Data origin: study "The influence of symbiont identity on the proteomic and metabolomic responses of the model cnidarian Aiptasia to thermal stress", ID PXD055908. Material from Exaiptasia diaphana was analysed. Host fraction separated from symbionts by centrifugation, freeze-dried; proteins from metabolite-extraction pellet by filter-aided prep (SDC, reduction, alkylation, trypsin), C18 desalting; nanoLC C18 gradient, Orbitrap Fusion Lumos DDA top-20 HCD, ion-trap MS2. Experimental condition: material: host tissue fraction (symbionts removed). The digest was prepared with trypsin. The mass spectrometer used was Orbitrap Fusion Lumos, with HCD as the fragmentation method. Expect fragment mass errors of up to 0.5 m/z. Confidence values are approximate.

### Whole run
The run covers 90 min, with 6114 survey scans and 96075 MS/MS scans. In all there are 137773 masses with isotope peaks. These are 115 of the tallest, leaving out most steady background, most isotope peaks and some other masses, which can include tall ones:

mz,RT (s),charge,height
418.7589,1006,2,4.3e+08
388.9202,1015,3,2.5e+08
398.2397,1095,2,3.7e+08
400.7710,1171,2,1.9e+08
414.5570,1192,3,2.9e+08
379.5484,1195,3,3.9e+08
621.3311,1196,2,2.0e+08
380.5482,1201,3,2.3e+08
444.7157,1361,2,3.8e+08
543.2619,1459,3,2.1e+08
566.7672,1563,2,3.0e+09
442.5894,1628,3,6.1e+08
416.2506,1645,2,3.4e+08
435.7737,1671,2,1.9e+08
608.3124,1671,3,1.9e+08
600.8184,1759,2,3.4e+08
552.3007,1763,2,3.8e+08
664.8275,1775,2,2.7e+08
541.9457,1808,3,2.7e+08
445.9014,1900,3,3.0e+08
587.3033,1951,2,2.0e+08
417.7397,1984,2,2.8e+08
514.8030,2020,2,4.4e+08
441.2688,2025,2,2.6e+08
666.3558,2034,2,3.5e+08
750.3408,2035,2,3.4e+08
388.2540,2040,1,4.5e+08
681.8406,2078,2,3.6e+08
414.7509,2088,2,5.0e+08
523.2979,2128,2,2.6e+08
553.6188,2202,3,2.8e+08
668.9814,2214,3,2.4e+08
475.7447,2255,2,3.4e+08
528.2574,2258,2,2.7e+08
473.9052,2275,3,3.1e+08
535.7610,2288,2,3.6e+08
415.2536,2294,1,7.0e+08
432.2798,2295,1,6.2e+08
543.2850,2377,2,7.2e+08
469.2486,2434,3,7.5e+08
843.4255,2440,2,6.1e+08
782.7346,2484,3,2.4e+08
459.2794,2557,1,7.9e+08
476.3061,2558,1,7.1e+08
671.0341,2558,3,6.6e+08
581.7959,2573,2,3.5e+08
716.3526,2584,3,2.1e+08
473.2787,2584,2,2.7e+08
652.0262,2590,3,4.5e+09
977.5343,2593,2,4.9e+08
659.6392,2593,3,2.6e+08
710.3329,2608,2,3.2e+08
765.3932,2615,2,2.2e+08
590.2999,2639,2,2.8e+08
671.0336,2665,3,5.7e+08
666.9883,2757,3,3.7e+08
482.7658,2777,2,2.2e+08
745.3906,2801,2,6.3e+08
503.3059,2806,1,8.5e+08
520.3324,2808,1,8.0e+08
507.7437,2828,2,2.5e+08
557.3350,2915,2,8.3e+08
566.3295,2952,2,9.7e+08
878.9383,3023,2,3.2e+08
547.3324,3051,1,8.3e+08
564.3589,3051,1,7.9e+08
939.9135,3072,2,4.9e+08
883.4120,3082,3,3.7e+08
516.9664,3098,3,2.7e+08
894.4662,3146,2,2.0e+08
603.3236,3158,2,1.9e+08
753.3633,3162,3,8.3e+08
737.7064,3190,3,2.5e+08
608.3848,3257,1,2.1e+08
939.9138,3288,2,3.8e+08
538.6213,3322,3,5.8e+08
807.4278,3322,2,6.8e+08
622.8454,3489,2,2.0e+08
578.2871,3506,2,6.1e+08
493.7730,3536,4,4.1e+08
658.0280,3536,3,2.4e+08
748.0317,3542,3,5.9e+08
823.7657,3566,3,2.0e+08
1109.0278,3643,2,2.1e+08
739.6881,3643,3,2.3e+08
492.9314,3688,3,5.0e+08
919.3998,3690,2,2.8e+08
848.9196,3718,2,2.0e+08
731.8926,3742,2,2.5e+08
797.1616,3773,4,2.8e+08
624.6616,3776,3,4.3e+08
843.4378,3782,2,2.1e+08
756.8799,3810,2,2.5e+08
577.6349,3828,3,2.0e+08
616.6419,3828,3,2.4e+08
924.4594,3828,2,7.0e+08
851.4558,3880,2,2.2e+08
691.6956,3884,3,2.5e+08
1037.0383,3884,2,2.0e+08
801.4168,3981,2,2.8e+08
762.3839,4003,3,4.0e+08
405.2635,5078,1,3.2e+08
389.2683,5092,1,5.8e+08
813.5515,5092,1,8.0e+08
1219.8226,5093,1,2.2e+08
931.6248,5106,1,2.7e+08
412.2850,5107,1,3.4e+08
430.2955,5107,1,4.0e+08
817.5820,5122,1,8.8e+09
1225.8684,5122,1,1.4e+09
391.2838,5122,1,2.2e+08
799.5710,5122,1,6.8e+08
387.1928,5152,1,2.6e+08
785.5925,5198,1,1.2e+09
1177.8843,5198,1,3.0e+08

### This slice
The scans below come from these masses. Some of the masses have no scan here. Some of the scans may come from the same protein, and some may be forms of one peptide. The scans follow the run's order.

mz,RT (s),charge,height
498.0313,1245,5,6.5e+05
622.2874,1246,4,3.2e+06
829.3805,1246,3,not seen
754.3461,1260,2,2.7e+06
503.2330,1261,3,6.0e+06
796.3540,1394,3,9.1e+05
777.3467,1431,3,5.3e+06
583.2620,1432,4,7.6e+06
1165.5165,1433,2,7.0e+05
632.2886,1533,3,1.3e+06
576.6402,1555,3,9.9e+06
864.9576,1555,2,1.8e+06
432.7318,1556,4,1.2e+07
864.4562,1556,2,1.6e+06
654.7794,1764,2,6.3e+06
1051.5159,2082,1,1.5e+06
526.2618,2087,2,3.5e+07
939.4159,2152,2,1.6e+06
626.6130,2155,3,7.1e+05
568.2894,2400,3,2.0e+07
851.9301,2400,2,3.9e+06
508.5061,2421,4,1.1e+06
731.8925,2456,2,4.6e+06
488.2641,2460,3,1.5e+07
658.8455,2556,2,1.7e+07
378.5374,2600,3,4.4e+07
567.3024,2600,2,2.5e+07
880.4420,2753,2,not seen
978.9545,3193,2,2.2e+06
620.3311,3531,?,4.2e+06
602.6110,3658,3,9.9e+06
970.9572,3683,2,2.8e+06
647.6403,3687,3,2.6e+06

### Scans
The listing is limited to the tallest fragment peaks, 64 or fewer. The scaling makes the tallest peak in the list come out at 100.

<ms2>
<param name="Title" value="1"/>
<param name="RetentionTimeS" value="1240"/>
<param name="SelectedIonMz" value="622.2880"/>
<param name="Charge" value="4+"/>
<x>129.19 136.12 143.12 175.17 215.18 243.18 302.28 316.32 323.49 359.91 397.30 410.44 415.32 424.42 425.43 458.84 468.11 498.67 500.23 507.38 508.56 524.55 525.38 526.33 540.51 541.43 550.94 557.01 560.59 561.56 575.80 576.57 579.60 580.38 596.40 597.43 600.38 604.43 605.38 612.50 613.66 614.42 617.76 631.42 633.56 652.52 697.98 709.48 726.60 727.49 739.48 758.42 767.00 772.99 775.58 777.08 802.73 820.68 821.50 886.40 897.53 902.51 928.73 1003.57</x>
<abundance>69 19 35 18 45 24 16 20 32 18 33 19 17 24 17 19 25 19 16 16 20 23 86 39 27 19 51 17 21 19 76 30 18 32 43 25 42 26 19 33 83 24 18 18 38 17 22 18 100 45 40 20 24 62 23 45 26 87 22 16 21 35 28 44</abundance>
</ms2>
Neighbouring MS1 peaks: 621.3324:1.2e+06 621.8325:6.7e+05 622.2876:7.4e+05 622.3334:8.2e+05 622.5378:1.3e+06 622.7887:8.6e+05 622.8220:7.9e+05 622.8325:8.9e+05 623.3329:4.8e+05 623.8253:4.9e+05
Top candidate: GIHGEHSESTGEDAGVYDISNRR
P(correct): 99%
Next best: none found
Source protein: Arginine kinase (A0A913WVJ4)
Assignments: 136.12 Imm-Y; 143.12 a2+; 175.17 y1+; 316.32 b6++; 323.49 y5++; 359.91 b7++; 424.42 b8++; 540.51 y9++; 575.80 y10++; 631.42 b6+; 633.56 y11++; 652.52 b19+++; 697.98 y12++; 726.60 y13++; 772.99 y21+++; 777.08 y14++; 820.68 y15++; 928.73 y17++

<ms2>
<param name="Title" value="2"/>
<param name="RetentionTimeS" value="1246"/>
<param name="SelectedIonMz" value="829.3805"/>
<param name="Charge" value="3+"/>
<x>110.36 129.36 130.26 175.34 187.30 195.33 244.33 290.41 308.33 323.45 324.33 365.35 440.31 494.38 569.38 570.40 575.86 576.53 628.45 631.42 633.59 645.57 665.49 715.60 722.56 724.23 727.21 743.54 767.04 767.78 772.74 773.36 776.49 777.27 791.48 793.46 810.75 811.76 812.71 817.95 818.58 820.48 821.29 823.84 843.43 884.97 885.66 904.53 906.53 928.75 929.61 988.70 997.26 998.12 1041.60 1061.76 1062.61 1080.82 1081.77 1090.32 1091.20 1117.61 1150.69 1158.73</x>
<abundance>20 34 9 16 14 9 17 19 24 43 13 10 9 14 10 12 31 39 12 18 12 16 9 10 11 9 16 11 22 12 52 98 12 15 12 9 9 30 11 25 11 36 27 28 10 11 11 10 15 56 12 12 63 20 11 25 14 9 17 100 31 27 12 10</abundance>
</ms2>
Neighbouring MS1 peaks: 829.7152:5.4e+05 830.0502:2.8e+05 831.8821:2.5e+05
The same neutral mass as scan 1, in a different charge state and at about the same time. The peaks in common include that scan's y1+, y5++, y10++, y11++, y14++, y15++, y17++ and y21+++.
Top candidate: GIHGEHSESTGEDAGVYDISNRR
P(correct): 99%
Next best: none found
Source protein: Arginine kinase (A0A913WVJ4)
Assignments: 175.34 y1+; 308.33 b3+; 323.45 y5++; 494.38 b5+; 575.86 y10++; 576.53 b17+++; 628.45 y5-NH3+; 631.42 b6+; 633.59 y11++; 645.57 y5+; 727.21 y20+++; 772.74 y21+++; 777.27 y14++; 820.48 y15++; 884.97 y16++; 906.53 y7-NH3+ or a9+; 928.75 y17++; 997.26 y18++; 1061.76 y19++; 1090.32 y20++; 1150.69 y10+; 1158.73 y21++

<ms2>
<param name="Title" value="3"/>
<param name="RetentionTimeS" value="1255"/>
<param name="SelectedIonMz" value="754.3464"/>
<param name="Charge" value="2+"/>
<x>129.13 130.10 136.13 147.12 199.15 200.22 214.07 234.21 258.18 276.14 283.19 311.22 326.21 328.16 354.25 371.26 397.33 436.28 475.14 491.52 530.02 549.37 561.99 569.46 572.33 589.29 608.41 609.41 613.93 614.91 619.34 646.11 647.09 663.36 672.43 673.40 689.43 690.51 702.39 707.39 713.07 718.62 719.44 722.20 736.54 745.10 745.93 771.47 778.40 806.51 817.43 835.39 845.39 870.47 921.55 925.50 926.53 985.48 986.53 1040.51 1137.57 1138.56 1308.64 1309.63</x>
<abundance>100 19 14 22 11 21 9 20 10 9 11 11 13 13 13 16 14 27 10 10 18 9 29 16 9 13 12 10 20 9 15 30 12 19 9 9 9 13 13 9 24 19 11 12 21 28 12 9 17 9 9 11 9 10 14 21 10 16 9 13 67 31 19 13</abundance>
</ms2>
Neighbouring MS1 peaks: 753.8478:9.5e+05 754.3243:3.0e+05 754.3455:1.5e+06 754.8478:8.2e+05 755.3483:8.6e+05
Top candidate: AKGNPDFDNIC(+57.02)EK
P(correct): 99%
Next best: none found
Source protein: Arginine kinase (A0A913WVJ4)
Assignments: 129.13 y1-H2O+; 147.12 y1+; 200.22 b2+; 258.18 y2-H2O+; 276.14 y2+; 354.25 b4-NH3+; 371.26 b4+; 436.28 y3+; 549.37 y4+; 569.46 y9++; 663.36 y5+; 702.39 a7+; 778.40 y6+; 817.43 a8+; 845.39 b8+; 925.50 y7+; 926.53 y7+ iso1; 1040.51 y8+; 1137.57 y9+; 1138.56 y9+ iso1; 1308.64 y11+; 1309.63 y11+ iso1

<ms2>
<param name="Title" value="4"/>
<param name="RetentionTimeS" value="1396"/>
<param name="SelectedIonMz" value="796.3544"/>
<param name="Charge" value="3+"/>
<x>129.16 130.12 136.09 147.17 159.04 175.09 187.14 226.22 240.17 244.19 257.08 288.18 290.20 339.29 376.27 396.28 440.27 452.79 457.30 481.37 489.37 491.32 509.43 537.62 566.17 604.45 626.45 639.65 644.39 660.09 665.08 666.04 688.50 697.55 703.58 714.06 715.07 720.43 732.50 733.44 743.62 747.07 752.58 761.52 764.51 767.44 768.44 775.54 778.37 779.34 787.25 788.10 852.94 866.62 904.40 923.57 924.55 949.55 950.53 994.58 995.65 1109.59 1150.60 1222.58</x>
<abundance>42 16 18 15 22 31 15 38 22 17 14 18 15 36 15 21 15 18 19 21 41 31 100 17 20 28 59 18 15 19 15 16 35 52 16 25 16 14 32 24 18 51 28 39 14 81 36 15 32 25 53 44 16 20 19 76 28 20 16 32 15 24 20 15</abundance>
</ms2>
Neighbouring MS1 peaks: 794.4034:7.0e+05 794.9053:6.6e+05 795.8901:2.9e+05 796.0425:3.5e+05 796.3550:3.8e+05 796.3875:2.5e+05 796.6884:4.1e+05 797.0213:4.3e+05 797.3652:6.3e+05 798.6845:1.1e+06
Top candidate: GIHGEH(+57.02)SESTGEDAGVYDISNR
P(correct): 40%
Next best: GIH(+57.02)GEHSESTGEDAGVYDISNR (15%); (+57.02)-GIHGEHSESTGEDAGVYDISNR (10%); GIHGE(+57.02)HSESTGEDAGVYDISNR (5%)
These differ only in where the modification sits.
Source protein: Arginine kinase (A0A913WVJ4), if the peptide is right
Assignments, taking the likeliest candidate: 136.09 Imm-Y; 175.09 y1+; 290.20 b3-H2O+; 376.27 y3+; 452.79 b8++; 489.37 y4+; 604.45 y5+; 688.50 b6+ or b13-H2O++; 697.55 b13++; 752.58 b15-H2O++; 761.52 b15++; 767.44 y6+; 768.44 y6+ iso1; 775.54 b7+; 866.62 y7+; 904.40 b8+; 923.57 y8+; 924.55 y8+ iso1; 994.58 y9+; 995.65 y9+ iso1; 1109.59 y10+

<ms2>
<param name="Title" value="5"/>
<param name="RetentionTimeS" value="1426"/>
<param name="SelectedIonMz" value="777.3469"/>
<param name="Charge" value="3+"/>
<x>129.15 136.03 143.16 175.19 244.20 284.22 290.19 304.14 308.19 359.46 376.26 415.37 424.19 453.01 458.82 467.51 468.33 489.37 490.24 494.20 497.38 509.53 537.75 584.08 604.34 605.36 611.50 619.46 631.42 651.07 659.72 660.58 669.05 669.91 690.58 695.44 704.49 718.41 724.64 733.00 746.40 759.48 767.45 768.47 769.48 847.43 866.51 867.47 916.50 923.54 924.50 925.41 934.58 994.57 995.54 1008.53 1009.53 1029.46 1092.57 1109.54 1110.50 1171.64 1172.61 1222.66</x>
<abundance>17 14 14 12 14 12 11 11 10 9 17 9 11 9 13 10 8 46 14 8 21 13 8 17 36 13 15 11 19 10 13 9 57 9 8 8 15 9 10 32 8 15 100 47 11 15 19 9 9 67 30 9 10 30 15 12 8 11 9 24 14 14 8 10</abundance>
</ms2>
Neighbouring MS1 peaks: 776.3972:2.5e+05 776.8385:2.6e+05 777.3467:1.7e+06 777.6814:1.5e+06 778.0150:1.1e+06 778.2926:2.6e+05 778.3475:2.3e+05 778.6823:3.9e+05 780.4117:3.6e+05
Compared with scan 2, this peptide measures about 156.10 Da lighter. The peaks in common include scan 2's b3+, b5+, b6+ and y1+. Moved by the same mass: scan 2's y5+ to 489.37 (y4+ here), y10+ to 994.57 (y9+ here).
Top candidate: GIHGEHSESTGEDAGVYDISNR
P(correct): 99%
Next best: none found
Source protein: Arginine kinase (A0A913WVJ4)
Assignments: 136.03 Imm-Y; 143.16 a2+; 175.19 y1+; 290.19 b3-H2O+; 308.19 b3+; 376.26 y3+; 424.19 b8++; 489.37 y4+; 490.24 y4+ iso1; 494.20 b5+; 537.75 b11-H2O++; 604.34 y5+; 605.36 y5+ iso1; 611.50 b12++; 631.42 b6+; 669.05 b13++; 695.44 b14-H2O++; 704.49 b14++; 718.41 b7+; 733.00 b15++; 767.45 y6+; 768.47 y6+ iso1; 847.43 b8+; 866.51 y7+; 867.47 y7+ iso1; 916.50 b9-H2O+; 923.54 y8+; 924.50 y8+ iso1; 934.58 b9+; 994.57 y9+; 995.54 y9+ iso1; 1092.57 b11+; 1109.54 y10+; 1110.50 y10+ iso1

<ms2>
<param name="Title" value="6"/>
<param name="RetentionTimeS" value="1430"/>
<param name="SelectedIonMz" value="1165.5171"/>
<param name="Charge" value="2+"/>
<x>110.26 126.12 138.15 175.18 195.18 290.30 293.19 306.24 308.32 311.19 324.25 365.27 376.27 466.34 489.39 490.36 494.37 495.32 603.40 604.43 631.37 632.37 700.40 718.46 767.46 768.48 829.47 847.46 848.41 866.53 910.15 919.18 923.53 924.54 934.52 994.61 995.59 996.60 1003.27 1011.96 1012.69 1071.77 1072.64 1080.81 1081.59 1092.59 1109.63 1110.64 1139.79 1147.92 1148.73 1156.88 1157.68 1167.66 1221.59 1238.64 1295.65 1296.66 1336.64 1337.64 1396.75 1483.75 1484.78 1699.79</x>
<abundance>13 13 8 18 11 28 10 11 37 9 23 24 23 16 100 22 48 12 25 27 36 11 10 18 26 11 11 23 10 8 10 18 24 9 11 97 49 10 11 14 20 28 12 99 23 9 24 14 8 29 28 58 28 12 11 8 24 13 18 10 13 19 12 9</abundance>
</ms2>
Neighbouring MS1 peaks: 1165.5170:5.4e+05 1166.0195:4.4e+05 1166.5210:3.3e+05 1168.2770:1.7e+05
Same neutral mass as scan 5, in a different charge state and at about the same time. The peaks in common include that scan's y3+, y4+, y5+, y6+, y7+, y8+, y9+ and y10+.
Top candidate: GIHGEHSESTGEDAGVYDISNR
P(correct): 99%
Next best: none found
Source protein: Arginine kinase (A0A913WVJ4)
Assignments: 110.26 Imm-H; 175.18 y1+; 290.30 b3-H2O+; 308.32 b3+; 365.27 b4+; 376.27 y3+; 466.34 a5+; 489.39 y4+; 490.36 y4+ iso1; 494.37 b5+; 495.32 b5+ iso1; 603.40 a6+; 604.43 y5+; 631.37 b6+; 632.37 b6+ iso1; 700.40 b7-H2O+; 718.46 b7+; 767.46 y6+; 768.48 y6+ iso1; 829.47 b8-H2O+; 847.46 b8+; 848.41 b8+ iso1; 866.53 y7+; 910.15 y17-H2O++; 919.18 y17++; 923.53 y8+; 924.54 y8+ iso1; 934.52 b9+; 994.61 y9+; 995.59 y9+ iso1; 1011.96 y19++; 1080.81 y20++; 1092.59 b11+; 1109.63 y10+; 1110.64 y10+ iso1; 1156.88 precursor-H2O++; 1221.59 b12+; 1238.64 y11+; 1295.65 y12+; 1296.66 y12+ iso1; 1336.64 b13+; 1337.64 b13+ iso1; 1396.75 y13+; 1483.75 y14+; 1484.78 y14+ iso1; 1699.79 y16+

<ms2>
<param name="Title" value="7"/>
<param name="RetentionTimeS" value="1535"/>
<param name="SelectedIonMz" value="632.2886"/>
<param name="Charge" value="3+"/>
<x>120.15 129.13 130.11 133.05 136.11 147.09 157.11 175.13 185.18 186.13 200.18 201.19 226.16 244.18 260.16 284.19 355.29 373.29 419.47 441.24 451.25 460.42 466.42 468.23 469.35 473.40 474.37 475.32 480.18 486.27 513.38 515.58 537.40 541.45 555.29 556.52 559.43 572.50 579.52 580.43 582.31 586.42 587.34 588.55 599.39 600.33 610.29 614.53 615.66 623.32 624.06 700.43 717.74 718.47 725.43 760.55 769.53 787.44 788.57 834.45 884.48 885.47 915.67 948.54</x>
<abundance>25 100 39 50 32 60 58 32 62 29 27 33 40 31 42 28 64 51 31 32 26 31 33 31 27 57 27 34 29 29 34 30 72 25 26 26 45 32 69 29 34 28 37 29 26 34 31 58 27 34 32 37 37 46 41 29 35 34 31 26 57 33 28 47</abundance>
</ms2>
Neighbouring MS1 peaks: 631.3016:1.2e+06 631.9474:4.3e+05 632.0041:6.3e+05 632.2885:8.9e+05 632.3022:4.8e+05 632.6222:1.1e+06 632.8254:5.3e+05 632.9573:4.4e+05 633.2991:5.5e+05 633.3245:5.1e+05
Top candidate: QHGYLTSC(+57.02)PSNLGTGM(+15.99)R
P(correct): 99%
Next best: none found
Source protein: Arginine kinase (A0A913WVJ4)
Assignments: 136.11 Imm-Y; 175.13 y1+; 480.18 y4+; 486.27 b4+; 537.40 y5+; 599.39 b5+; 623.32 b11++; 700.43 b6+; 787.44 b7+ or b15++; 834.45 y8-NH3+; 948.54 y9+

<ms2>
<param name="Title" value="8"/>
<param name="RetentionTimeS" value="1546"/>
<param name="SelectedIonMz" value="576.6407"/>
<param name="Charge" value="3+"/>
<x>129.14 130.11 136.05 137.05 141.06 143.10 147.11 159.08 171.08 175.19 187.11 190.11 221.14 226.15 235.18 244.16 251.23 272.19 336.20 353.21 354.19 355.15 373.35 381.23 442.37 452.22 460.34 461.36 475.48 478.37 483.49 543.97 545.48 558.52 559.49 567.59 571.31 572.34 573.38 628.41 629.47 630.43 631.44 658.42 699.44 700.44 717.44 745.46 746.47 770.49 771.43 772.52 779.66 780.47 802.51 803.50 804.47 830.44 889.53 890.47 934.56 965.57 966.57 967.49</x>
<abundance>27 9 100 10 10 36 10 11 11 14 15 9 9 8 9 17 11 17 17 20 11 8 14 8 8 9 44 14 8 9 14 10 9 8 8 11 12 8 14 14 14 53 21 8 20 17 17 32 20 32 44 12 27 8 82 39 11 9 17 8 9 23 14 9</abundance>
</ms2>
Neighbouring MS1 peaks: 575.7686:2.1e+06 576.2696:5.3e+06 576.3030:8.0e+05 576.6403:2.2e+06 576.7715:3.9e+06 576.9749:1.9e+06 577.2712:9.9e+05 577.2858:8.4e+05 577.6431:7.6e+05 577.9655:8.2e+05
Top candidate: AVNEIDKQLGFQHTK
P(correct): 90%
Next best: none found
Source protein: Arginine kinase (A0A913WVJ4)
Assignments: 129.14 y1-H2O+; 143.10 a2+; 147.11 y1+; 171.08 b2+; 543.97 y9++; 699.44 y6-H2O+; 717.44 y6+; 770.49 b7+; 779.66 y13++; 830.44 y7+

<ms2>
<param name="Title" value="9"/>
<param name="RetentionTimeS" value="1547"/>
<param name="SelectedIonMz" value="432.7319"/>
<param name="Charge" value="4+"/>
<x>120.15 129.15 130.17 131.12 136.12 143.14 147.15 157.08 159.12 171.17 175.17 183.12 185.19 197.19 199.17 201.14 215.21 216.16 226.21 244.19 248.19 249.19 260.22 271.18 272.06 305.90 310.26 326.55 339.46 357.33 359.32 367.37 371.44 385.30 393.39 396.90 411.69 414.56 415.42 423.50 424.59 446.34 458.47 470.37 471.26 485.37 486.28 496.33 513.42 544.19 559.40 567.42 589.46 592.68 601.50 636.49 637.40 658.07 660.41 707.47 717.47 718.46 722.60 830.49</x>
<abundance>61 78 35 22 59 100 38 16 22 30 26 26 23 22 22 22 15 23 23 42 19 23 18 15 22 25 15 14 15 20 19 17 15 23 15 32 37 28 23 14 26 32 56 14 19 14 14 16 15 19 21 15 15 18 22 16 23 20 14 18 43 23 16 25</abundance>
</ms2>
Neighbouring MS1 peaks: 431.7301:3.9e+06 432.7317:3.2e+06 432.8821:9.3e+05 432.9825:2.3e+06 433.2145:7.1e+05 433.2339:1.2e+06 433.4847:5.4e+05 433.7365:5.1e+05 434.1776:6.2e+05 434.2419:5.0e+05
Same neutral mass as scan 8, at another charge and at about the same time. Recurring here: that scan's b2+, y1+, y6+ and y7+.
Top candidate: AVNEIDKQLGFQHTK
P(correct): 99%
Next best: none found
Source protein: Arginine kinase (A0A913WVJ4)
Assignments: 120.15 Imm-F; 129.15 y1-H2O+; 143.14 a2+; 147.15 y1+; 171.17 b2+; 248.19 y2+; 385.30 y3+; 496.33 y4-NH3+; 513.42 y4+; 601.50 y10++; 658.07 y11++; 660.41 y5+; 717.47 y6+; 718.46 y6+ iso1; 722.60 y12++; 830.49 y7+

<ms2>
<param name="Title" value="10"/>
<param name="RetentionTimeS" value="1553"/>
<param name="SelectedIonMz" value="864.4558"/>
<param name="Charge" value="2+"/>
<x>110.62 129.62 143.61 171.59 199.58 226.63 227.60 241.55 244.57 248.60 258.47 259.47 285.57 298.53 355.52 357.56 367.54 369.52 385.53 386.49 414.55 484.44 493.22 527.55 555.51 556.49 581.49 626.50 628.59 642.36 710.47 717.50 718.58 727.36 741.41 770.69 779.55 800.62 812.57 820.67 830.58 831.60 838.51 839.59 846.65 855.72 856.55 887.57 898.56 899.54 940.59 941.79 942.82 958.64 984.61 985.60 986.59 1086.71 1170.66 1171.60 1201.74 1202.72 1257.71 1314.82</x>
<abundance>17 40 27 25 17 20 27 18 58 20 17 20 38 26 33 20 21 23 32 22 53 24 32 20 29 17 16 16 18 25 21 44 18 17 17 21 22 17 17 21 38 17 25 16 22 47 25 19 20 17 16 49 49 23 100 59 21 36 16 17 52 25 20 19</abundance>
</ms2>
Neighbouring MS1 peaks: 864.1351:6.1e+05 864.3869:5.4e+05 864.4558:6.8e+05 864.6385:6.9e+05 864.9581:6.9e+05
The same neutral mass as scan 9, in a different charge state and at about the same time. The peaks in common include scan 9's y3+, y6+ and y7+.
Top candidate: AVNEIDKQLGFQHTK
P(correct): 99%
Next best: none found
Source protein: Arginine kinase (A0A913WVJ4)
Assignments: 285.57 b3+; 385.53 y3+; 414.55 b4+; 527.55 b5+; 642.36 b6+; 717.50 y6+; 718.58 y6+ iso1; 770.69 b7+ or y13-H2O++; 779.55 y13++; 812.57 y7-H2O+; 830.58 y7+; 831.60 y7+ iso1; 855.72 precursor-H2O++; 898.56 b8+; 940.59 y8-H2O+; 958.64 y8+; 1086.71 y9+; 1201.74 y10+; 1202.72 y10+ iso1; 1314.82 y11+

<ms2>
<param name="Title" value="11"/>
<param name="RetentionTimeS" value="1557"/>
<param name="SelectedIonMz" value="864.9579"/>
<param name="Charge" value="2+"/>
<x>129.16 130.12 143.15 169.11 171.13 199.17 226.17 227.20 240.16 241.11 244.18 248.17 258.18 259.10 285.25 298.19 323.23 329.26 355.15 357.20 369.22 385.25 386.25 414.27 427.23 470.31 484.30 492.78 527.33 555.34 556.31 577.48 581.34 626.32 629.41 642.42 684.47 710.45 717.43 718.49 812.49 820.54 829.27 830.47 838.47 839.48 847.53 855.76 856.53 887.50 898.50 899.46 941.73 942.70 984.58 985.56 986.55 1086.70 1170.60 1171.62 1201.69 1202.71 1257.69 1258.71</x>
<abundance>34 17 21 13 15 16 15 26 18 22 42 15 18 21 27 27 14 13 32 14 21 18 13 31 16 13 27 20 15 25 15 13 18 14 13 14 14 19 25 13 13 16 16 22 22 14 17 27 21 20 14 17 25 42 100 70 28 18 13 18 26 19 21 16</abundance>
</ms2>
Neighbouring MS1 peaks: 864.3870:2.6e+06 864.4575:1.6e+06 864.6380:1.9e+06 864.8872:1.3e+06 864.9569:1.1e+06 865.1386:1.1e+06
Top candidate: AVNEIDKQLGFQHTK with an M+1 precursor
P(correct): 99%
Next best: none found
Source protein: Arginine kinase (A0A913WVJ4)
Assignments: 129.16 y1-H2O+; 143.15 a2+; 171.13 b2+; 248.17 y2+; 285.25 b3+; 385.25 y3+; 414.27 b4+; 527.33 b5+; 642.42 b6+ or y5-H2O+; 717.43 y6+; 718.49 y6+ iso1; 812.49 y7-H2O+; 829.27 y14++; 830.47 y7+; 855.76 precursor-H2O++; 898.50 b8+; 1086.70 y9+; 1201.69 y10+; 1202.71 y10+ iso1

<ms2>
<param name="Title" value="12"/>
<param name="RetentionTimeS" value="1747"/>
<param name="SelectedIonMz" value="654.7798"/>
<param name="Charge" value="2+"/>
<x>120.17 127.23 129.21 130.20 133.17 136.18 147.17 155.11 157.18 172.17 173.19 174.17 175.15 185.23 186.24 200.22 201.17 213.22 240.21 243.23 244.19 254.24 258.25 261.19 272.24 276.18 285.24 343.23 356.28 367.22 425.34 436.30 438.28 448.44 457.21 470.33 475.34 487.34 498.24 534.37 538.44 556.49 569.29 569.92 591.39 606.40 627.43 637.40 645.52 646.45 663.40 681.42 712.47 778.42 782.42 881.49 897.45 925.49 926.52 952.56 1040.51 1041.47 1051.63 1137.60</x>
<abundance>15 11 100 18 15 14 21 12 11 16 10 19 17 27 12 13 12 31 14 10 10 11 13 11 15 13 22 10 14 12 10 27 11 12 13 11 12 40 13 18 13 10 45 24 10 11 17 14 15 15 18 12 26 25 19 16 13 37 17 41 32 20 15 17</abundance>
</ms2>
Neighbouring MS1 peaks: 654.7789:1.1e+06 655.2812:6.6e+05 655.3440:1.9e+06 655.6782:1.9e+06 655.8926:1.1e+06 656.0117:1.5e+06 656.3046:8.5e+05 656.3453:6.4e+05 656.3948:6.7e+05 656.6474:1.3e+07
Against scan 3, this peptide measures about 199.13 Da lighter. Recurring here: that scan's y2+, y3+, y5+, y6+, y7+, y8+, y9+ and y9++. Moved by the same mass: that scan's b4+ to 172.17 (b2+ here).
Top candidate: GNPDFDNIC(+57.02)EK
P(correct): 99%
Next best: none found
Source protein: Arginine kinase (A0A913WVJ4)
Assignments: 120.17 Imm-F; 129.21 y1-H2O+; 147.17 y1+; 155.11 b2-NH3+; 172.17 b2+; 258.25 y2-H2O+; 276.18 y2+; 356.28 a4+; 367.22 b4-NH3+; 436.30 y3+; 569.29 y9++; 663.40 y5+; 778.42 y6+; 925.49 y7+; 926.52 y7+ iso1; 1040.51 y8+; 1041.47 y8+ iso1; 1137.60 y9+

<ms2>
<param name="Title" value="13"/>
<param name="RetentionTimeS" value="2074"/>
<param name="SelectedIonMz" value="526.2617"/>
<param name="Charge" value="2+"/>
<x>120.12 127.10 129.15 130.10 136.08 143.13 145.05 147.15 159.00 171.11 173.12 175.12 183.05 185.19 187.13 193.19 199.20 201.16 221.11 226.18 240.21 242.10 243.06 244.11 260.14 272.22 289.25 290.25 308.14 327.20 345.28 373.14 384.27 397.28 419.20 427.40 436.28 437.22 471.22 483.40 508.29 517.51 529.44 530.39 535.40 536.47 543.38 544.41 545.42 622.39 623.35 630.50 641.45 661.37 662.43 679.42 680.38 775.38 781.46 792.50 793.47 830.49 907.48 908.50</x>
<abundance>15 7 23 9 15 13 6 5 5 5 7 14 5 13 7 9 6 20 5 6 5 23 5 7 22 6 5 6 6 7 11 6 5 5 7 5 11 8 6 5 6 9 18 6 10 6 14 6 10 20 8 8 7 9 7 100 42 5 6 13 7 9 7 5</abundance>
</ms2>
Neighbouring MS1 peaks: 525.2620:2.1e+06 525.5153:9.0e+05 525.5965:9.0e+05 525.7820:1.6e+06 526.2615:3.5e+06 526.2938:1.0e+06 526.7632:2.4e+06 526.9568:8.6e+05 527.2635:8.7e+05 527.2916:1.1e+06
Top candidate: GSDIGSVFNR
P(correct): 99%
Next best: none found
Source protein: Arginine kinase (A0A913WVJ4)
Assignments: 120.12 Imm-F; 127.10 b2-H2O+; 145.05 b2+; 175.12 y1+; 242.10 b3-H2O+; 260.14 b3+; 272.22 y2-NH3+; 289.25 y2+; 345.28 a4+; 373.14 b4+; 419.20 y3-NH3+; 436.28 y3+; 517.51 precursor-H2O++; 535.40 y4+; 622.39 y5+; 623.35 y5+ iso1; 661.37 y6-H2O+; 679.42 y6+; 680.38 y6+ iso1; 775.38 y7-NH3+; 792.50 y7+; 793.47 y7+ iso1; 907.48 y8+

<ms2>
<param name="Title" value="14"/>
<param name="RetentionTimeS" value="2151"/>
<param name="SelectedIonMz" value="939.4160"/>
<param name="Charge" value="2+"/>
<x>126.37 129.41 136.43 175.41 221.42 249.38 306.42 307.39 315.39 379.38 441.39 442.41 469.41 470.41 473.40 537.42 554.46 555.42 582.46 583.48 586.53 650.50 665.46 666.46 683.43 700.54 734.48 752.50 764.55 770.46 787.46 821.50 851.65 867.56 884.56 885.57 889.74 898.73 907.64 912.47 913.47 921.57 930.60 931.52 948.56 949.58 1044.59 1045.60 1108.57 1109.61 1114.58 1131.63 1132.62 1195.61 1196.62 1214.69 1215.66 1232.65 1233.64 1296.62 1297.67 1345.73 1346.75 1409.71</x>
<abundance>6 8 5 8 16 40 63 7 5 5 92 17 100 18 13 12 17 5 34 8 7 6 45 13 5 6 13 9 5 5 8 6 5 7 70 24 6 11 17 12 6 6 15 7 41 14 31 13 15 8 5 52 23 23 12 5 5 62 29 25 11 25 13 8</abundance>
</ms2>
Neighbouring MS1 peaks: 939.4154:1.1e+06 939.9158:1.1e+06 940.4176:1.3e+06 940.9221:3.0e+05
Against scan 7, the neutral mass is about 17.03 Da lighter. Shared peaks include scan 7's y1+, y5+ and y9+. Moved by the same mass: that scan's b4+ to 469.41, b5+ to 582.46, b6+ to 683.43.
Top candidate: (-17.03)-QHGYLTSC(+57.02)PSNLGTGM(+15.99)R
P(correct): 99%
Next best: none found
Source protein: Arginine kinase (A0A913WVJ4)
Assignments: 136.43 Imm-Y; 175.41 y1+; 221.42 a2+; 249.38 b2+; 306.42 b3+; 379.38 y3+; 441.39 a4+; 469.41 b4+; 470.41 b4+ iso1; 537.42 y5+; 554.46 a5+; 582.46 b5+; 583.48 b5+ iso1; 650.50 y6+; 665.46 b6-H2O+; 683.43 b6+; 752.50 b7-H2O+; 764.55 y7+; 770.46 b7+; 851.65 y8+; 912.47 b8-H2O+; 948.56 y9+; 949.58 y9+ iso1; 1108.57 y10+; 1109.61 y10+ iso1; 1114.58 b10+; 1195.61 y11+; 1196.62 y11+ iso1; 1296.62 y12+; 1297.67 y12+ iso1; 1409.71 y13+

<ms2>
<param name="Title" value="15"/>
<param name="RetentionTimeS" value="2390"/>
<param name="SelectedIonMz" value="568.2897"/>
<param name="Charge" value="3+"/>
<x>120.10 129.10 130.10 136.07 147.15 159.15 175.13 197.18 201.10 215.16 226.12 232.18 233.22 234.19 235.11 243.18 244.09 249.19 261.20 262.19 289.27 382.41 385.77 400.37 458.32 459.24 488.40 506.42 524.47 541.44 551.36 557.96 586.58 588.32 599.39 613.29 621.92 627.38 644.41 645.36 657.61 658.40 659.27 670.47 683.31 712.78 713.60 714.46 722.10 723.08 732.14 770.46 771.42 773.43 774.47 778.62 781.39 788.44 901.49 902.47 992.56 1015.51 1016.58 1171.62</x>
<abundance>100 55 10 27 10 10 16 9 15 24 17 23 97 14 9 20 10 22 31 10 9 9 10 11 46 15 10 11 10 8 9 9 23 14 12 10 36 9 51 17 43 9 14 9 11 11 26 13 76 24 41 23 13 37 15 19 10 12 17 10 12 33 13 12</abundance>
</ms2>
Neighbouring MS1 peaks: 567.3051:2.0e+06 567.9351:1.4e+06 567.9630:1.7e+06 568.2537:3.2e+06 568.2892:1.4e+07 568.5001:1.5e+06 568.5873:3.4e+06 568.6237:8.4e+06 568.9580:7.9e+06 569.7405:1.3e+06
Top candidate: FLEAAGVNKEWPEGR
P(correct): 99%
Next best: none found
Source protein: Arginine kinase (A0A913WVJ4)
Assignments: 120.10 Imm-F; 159.15 Imm-W; 175.13 y1+; 215.16 y2-NH3+; 232.18 y2+; 233.22 a2+; 243.18 b2-H2O+; 261.20 b2+; 458.32 y4+; 459.24 y4+ iso1; 557.96 y9++; 586.58 y10++; 621.92 y11++; 644.41 y5+; 645.36 y5+ iso1; 657.61 y12++; 722.10 y13++; 773.43 y6+; 774.47 y6+ iso1; 778.62 y14++; 901.49 y7+; 902.47 y7+ iso1; 1015.51 y8+; 1016.58 y8+ iso1; 1171.62 y10+

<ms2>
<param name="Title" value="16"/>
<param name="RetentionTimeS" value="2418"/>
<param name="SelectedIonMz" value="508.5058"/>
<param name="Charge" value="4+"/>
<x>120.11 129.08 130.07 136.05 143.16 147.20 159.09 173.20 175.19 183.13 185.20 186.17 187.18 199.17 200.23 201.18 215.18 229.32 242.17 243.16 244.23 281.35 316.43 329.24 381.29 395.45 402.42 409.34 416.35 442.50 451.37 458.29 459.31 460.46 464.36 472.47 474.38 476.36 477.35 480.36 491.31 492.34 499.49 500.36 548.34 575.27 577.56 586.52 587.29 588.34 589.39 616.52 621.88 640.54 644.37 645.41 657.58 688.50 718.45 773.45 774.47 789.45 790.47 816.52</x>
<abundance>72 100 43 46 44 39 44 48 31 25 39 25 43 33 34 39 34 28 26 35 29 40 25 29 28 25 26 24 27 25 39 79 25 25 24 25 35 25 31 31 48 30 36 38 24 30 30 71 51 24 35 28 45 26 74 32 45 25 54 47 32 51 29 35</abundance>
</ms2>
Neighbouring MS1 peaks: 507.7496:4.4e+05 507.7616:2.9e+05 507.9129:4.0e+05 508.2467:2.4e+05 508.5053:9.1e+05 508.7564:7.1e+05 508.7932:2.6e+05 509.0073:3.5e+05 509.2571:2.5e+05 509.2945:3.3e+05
Relative to scan 15, this peptide measures about 328.15 Da heavier. Shared peaks include scan 15's y1+, y4+, y5+, y6+, y10++, y11++ and y12++. Shifted by that mass: scan 15's b2+ to 589.39 (b5+ here).
Top candidate: GDRFLEAAGVNKEWPEGR
P(correct): 99%
Next best: none found
Source protein: Arginine kinase (A0A913WVJ4)
Assignments: 120.11 Imm-F; 159.09 Imm-W; 173.20 b2+; 175.19 y1+; 329.24 b3+; 395.45 b7++; 458.29 y4+; 476.36 b4+; 586.52 y10++; 589.39 b5+; 621.88 y11++; 644.37 y5+; 645.41 y5+ iso1; 657.58 y12++; 718.45 b6+; 773.45 y6+; 789.45 b7+; 790.47 b7+ iso1

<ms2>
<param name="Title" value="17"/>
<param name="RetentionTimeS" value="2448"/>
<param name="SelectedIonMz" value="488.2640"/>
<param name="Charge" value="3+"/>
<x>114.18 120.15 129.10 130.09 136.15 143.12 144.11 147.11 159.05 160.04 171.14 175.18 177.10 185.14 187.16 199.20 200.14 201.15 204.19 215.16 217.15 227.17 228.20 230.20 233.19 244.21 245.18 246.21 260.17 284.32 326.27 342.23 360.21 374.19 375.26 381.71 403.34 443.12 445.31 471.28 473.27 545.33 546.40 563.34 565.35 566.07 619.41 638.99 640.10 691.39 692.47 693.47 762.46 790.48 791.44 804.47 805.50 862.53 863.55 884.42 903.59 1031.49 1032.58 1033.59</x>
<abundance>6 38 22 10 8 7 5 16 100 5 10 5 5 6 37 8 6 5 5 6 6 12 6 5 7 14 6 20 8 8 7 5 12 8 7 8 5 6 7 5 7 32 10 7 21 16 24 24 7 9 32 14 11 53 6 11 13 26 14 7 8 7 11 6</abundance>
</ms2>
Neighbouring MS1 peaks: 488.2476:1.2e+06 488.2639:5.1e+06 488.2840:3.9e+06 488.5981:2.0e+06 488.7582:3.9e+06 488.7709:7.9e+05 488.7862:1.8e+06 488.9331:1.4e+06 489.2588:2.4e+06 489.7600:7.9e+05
Top candidate: SVFPEVLKSDDVK
P(correct): 99%
Next best: none found
Source protein: Arginine kinase (A0A913WVJ4)
Assignments: 120.15 Imm-F; 129.10 y1-H2O+; 147.11 y1+; 159.05 a2+; 187.16 b2+; 246.21 y2+; 563.34 y5+; 565.35 y10++; 638.99 y11++; 691.39 y6+; 804.47 y7+; 903.59 y8+; 1032.58 y9+; 1033.59 y9+ iso1

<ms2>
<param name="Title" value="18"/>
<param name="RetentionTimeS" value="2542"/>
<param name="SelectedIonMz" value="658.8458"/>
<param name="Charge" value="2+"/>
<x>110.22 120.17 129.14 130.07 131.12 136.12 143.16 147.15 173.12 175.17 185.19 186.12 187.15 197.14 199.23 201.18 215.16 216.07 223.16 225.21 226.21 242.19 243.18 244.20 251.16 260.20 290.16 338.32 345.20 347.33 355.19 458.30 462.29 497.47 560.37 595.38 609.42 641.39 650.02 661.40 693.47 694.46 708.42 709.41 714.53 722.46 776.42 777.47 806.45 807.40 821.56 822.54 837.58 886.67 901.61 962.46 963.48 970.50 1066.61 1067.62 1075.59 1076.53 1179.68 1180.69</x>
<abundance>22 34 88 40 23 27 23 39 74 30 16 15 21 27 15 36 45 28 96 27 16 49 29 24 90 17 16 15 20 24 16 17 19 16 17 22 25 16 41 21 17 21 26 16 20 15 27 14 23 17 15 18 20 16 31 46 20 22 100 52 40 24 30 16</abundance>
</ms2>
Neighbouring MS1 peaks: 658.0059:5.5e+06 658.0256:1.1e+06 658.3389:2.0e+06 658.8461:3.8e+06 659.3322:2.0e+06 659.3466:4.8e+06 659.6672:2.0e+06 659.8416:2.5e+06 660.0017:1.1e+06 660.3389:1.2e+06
Top candidate: HLSQEIFDSLK
P(correct): 99%
Next best: none found
Source protein: Arginine kinase (A0A913WVJ4)
Assignments: 120.17 Imm-F; 129.14 y1-H2O+; 147.15 y1+; 223.16 a2+; 242.19 y2-H2O+; 251.16 b2+; 260.20 y2+; 338.32 b3+; 347.33 y3+; 462.29 y4+; 595.38 b5+; 609.42 y5+; 650.02 precursor-H2O++; 708.42 b6+; 722.46 y6+; 970.50 b8+; 1066.61 y9+; 1067.62 y9+ iso1; 1179.68 y10+; 1180.69 y10+ iso1

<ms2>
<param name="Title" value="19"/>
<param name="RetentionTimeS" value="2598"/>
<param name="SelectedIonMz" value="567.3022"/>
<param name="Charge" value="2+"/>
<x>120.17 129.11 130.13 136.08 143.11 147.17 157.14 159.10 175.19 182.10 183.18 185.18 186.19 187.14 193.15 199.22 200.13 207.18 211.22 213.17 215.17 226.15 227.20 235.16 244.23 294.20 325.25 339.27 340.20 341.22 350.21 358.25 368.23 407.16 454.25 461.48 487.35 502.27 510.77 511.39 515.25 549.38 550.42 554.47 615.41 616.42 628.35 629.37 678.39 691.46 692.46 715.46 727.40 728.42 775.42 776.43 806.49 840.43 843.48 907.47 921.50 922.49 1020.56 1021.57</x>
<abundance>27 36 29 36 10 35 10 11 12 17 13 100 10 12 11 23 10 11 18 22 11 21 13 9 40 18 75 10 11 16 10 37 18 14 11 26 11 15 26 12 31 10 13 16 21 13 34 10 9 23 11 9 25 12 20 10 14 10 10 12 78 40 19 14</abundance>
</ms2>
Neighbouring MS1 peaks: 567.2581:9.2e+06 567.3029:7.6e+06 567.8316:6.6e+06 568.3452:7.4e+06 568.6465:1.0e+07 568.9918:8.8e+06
Top candidate: LVDDHFLFK
P(correct): 99%
Next best: none found
Source protein: Arginine kinase (A0A913WVJ4)
Assignments: 120.17 Imm-F; 129.11 y1-H2O+; 147.17 y1+; 185.18 a2+; 213.17 b2+; 294.20 y2+; 461.48 y7++; 510.77 y8++; 554.47 y4+; 691.46 y5+; 692.46 y5+ iso1; 727.40 b6+; 728.42 b6+ iso1; 806.49 y6+; 840.43 b7+; 921.50 y7+; 922.49 y7+ iso1; 1020.56 y8+; 1021.57 y8+ iso1

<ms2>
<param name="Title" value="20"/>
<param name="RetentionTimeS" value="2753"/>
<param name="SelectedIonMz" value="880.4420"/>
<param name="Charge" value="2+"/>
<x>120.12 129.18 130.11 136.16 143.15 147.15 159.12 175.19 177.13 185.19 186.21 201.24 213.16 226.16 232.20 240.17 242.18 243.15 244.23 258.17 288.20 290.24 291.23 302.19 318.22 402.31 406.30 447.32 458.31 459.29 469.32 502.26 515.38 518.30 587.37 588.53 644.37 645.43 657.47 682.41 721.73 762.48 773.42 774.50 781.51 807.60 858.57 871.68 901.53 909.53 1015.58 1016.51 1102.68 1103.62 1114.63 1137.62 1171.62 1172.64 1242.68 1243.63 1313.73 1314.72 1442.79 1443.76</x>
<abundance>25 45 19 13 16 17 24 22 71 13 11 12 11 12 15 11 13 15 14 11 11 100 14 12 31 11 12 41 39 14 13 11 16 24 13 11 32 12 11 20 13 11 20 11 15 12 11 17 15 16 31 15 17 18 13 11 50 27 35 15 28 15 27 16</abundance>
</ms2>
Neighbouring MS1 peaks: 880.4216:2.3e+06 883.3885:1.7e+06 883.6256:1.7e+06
Relative to scan 15, this peptide measures about 57.02 Da heavier. Recurring here: that scan's y2+, y4+, y5+, y6+, y7+, y8+, y10+ and y12++. Shifted by that mass: that scan's b2+ to 318.22.
Top candidate: (+57.02)-FLEAAGVNKEWPEGR
P(correct): 70%
Next best: none found
Source protein: Arginine kinase (A0A913WVJ4), if the peptide is right
Assignments: 120.12 Imm-F; 159.12 Imm-W; 175.19 y1+; 177.13 a1+; 232.20 y2+; 290.24 a2+; 318.22 b2+; 447.32 b3+; 458.31 y4+; 459.29 y4+ iso1; 518.30 b4+; 644.37 y5+; 645.43 y5+ iso1; 657.47 y12++; 773.42 y6+; 774.50 y6+ iso1; 871.68 precursor-H2O++; 901.53 y7+; 1015.58 y8+; 1016.51 y8+ iso1; 1114.63 y9+; 1171.62 y10+; 1172.64 y10+ iso1; 1242.68 y11+; 1243.63 y11+ iso1; 1313.73 y12+; 1314.72 y12+ iso1; 1442.79 y13+; 1443.76 y13+ iso1

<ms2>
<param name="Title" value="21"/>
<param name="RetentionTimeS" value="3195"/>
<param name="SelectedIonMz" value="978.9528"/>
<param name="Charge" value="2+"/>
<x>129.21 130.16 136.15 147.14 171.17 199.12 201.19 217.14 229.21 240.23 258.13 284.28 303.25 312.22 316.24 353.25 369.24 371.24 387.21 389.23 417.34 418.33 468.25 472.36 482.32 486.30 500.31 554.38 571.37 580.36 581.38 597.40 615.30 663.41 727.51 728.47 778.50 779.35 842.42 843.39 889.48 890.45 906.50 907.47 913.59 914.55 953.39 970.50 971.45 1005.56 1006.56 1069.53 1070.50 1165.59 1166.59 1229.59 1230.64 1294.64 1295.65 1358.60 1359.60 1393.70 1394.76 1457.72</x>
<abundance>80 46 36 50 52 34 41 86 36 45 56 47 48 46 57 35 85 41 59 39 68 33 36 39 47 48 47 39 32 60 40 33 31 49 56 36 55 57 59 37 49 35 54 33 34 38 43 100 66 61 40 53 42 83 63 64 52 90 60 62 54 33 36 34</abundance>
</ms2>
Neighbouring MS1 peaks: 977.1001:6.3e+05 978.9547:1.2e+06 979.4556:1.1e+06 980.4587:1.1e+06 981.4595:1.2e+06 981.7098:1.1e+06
Top candidate: LGLSEVEC(+57.02)VQDM(+15.99)YNGVK
P(correct): 99%
Next best: none found
Source protein: Arginine kinase (A0A913WVJ4)
Assignments: 136.15 Imm-Y; 147.14 y1+; 171.17 b2+; 284.28 b3+; 303.25 y3+; 353.25 b4-H2O+; 371.24 b4+; 417.34 y4+; 482.32 b5-H2O+; 500.31 b5+; 580.36 y5+; 615.30 y10++; 727.51 y6+; 842.42 y7+; 843.39 y7+ iso1; 970.50 y8+; 971.45 y8+ iso1; 1069.53 y9+; 1070.50 y9+ iso1; 1229.59 y10+; 1358.60 y11+; 1359.60 y11+ iso1; 1457.72 y12+

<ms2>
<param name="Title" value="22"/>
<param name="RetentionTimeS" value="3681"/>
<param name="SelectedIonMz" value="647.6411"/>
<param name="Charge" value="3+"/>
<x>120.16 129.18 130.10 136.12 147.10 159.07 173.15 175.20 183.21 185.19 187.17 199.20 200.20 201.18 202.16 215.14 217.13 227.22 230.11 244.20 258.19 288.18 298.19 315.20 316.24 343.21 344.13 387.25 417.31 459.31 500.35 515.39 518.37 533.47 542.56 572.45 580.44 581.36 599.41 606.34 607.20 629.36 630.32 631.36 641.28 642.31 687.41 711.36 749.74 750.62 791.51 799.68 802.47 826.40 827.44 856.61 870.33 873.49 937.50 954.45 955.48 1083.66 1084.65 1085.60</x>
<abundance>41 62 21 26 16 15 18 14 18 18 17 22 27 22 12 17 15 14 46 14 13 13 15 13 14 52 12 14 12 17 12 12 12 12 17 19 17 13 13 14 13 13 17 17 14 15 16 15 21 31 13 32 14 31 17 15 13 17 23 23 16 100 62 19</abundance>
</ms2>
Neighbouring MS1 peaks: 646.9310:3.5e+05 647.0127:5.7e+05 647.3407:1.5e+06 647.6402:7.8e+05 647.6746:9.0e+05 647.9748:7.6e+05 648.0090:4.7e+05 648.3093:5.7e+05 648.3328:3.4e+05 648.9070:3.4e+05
Compared with scan 21, this peptide measures about 15.99 Da lighter. Shared peaks include scan 21's b5+, y1+, y4+ and y5+. Moved by the same mass: that scan's y6+ to 711.36, y7+ to 826.40, y8+ to 954.45.
Top candidate: LGLSEVEC(+57.02)VQDMYNGVK
P(correct): 99%
Next best: none found
Source protein: Arginine kinase (A0A913WVJ4)
Assignments: 129.18 y1-H2O+; 136.12 Imm-Y; 147.10 y1+; 343.21 a4+; 417.31 y4+; 500.35 b5+; 580.44 y5+; 599.41 b6+; 711.36 y6+; 826.40 y7+; 827.44 y7+ iso1; 954.45 y8+; 955.48 y8+ iso1

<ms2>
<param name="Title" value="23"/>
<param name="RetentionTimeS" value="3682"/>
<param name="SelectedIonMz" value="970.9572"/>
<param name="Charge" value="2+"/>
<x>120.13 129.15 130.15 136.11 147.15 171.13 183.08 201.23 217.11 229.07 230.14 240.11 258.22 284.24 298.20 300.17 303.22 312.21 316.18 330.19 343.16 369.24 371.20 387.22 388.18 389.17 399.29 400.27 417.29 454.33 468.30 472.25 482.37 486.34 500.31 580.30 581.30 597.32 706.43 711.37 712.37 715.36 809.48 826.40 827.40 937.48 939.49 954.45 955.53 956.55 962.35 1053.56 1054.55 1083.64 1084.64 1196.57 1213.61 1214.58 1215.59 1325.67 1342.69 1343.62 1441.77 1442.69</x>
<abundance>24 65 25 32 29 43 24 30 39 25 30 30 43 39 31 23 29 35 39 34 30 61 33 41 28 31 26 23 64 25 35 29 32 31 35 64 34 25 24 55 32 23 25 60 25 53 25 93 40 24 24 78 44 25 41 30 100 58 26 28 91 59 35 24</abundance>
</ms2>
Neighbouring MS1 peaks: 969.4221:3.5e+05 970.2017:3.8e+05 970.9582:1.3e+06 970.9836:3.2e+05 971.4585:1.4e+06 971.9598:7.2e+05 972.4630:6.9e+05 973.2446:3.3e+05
Same neutral mass as scan 22, in a different charge state and at about the same time. Recurring here: scan 22's b5+, y1+, y4+, y5+, y6+, y7+ and y8+.
Top candidate: LGLSEVEC(+57.02)VQDMYNGVK
P(correct): 99%
Next best: none found
Source protein: Arginine kinase (A0A913WVJ4)
Assignments: 129.15 y1-H2O+; 136.11 Imm-Y; 147.15 y1+; 171.13 b2+; 284.24 b3+; 303.22 y3+; 371.20 b4+; 399.29 y4-H2O+; 417.29 y4+; 472.25 a5+; 482.37 b5-H2O+; 500.31 b5+; 580.30 y5+; 711.37 y6+; 712.37 y6+ iso1; 809.48 y7-NH3+; 826.40 y7+; 827.40 y7+ iso1; 954.45 y8+; 955.53 y8+ iso1; 1053.56 y9+; 1054.55 y9+ iso1; 1196.57 y10-NH3+; 1213.61 y10+; 1214.58 y10+ iso1; 1325.67 y11-NH3+; 1342.69 y11+; 1343.62 y11+ iso1; 1441.77 y12+; 1442.69 y12+ iso1

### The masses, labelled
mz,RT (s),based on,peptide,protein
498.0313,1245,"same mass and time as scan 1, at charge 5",GIHGEHSESTGEDAGVYDISNRR,Arginine kinase (A0A913WVJ4)
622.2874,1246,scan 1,GIHGEHSESTGEDAGVYDISNRR,Arginine kinase (A0A913WVJ4)
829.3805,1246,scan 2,GIHGEHSESTGEDAGVYDISNRR,Arginine kinase (A0A913WVJ4)
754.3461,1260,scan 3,AKGNPDFDNIC(+57.02)EK,Arginine kinase (A0A913WVJ4)
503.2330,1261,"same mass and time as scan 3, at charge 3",AKGNPDFDNIC(+57.02)EK,Arginine kinase (A0A913WVJ4)
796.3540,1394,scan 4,GIHGEH(+57.02)SESTGEDAGVYDISNR (only a guess),"Arginine kinase (A0A913WVJ4), if the peptide is right"
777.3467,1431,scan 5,GIHGEHSESTGEDAGVYDISNR,Arginine kinase (A0A913WVJ4)
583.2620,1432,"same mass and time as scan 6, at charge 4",GIHGEHSESTGEDAGVYDISNR,Arginine kinase (A0A913WVJ4)
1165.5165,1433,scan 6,GIHGEHSESTGEDAGVYDISNR,Arginine kinase (A0A913WVJ4)
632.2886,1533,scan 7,QHGYLTSC(+57.02)PSNLGTGM(+15.99)R,Arginine kinase (A0A913WVJ4)
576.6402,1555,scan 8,AVNEIDKQLGFQHTK,Arginine kinase (A0A913WVJ4)
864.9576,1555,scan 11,AVNEIDKQLGFQHTK with an M+1 precursor,Arginine kinase (A0A913WVJ4)
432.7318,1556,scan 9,AVNEIDKQLGFQHTK,Arginine kinase (A0A913WVJ4)
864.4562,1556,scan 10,AVNEIDKQLGFQHTK,Arginine kinase (A0A913WVJ4)
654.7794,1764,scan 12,GNPDFDNIC(+57.02)EK,Arginine kinase (A0A913WVJ4)
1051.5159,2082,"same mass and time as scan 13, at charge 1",GSDIGSVFNR,Arginine kinase (A0A913WVJ4)
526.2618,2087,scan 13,GSDIGSVFNR,Arginine kinase (A0A913WVJ4)
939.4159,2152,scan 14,(-17.03)-QHGYLTSC(+57.02)PSNLGTGM(+15.99)R,Arginine kinase (A0A913WVJ4)
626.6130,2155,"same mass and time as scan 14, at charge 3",(-17.03)-QHGYLTSC(+57.02)PSNLGTGM(+15.99)R,Arginine kinase (A0A913WVJ4)
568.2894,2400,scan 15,FLEAAGVNKEWPEGR,Arginine kinase (A0A913WVJ4)
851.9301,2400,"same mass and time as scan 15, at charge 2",FLEAAGVNKEWPEGR,Arginine kinase (A0A913WVJ4)
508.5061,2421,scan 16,GDRFLEAAGVNKEWPEGR,Arginine kinase (A0A913WVJ4)
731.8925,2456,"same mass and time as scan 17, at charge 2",SVFPEVLKSDDVK,Arginine kinase (A0A913WVJ4)
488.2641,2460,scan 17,SVFPEVLKSDDVK,Arginine kinase (A0A913WVJ4)
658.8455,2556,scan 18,HLSQEIFDSLK,Arginine kinase (A0A913WVJ4)
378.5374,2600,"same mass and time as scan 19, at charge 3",LVDDHFLFK,Arginine kinase (A0A913WVJ4)
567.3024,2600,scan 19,LVDDHFLFK,Arginine kinase (A0A913WVJ4)
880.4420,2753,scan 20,(+57.02)-FLEAAGVNKEWPEGR (uncertain),"Arginine kinase (A0A913WVJ4), if the peptide is right"
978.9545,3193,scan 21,LGLSEVEC(+57.02)VQDM(+15.99)YNGVK,Arginine kinase (A0A913WVJ4)
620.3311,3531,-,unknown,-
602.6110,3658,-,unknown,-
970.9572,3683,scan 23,LGLSEVEC(+57.02)VQDMYNGVK,Arginine kinase (A0A913WVJ4)
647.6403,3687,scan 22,LGLSEVEC(+57.02)VQDMYNGVK,Arginine kinase (A0A913WVJ4)

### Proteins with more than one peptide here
- Scans 1, 2, 3, 5, 6, 7, 8, 9, 10, 11, 12, 13, 14, 15, 16, 17, 18, 19, 21, 22 and 23: 13 peptides of Arginine kinase (A0A913WVJ4). These scans cover residues 185-193, 195-212, 240-249, 253-284, 294-306, 313-335, 337-353, 368-380 and 386-396 of its 713 residues. Scans 4 and 20 may belong here too.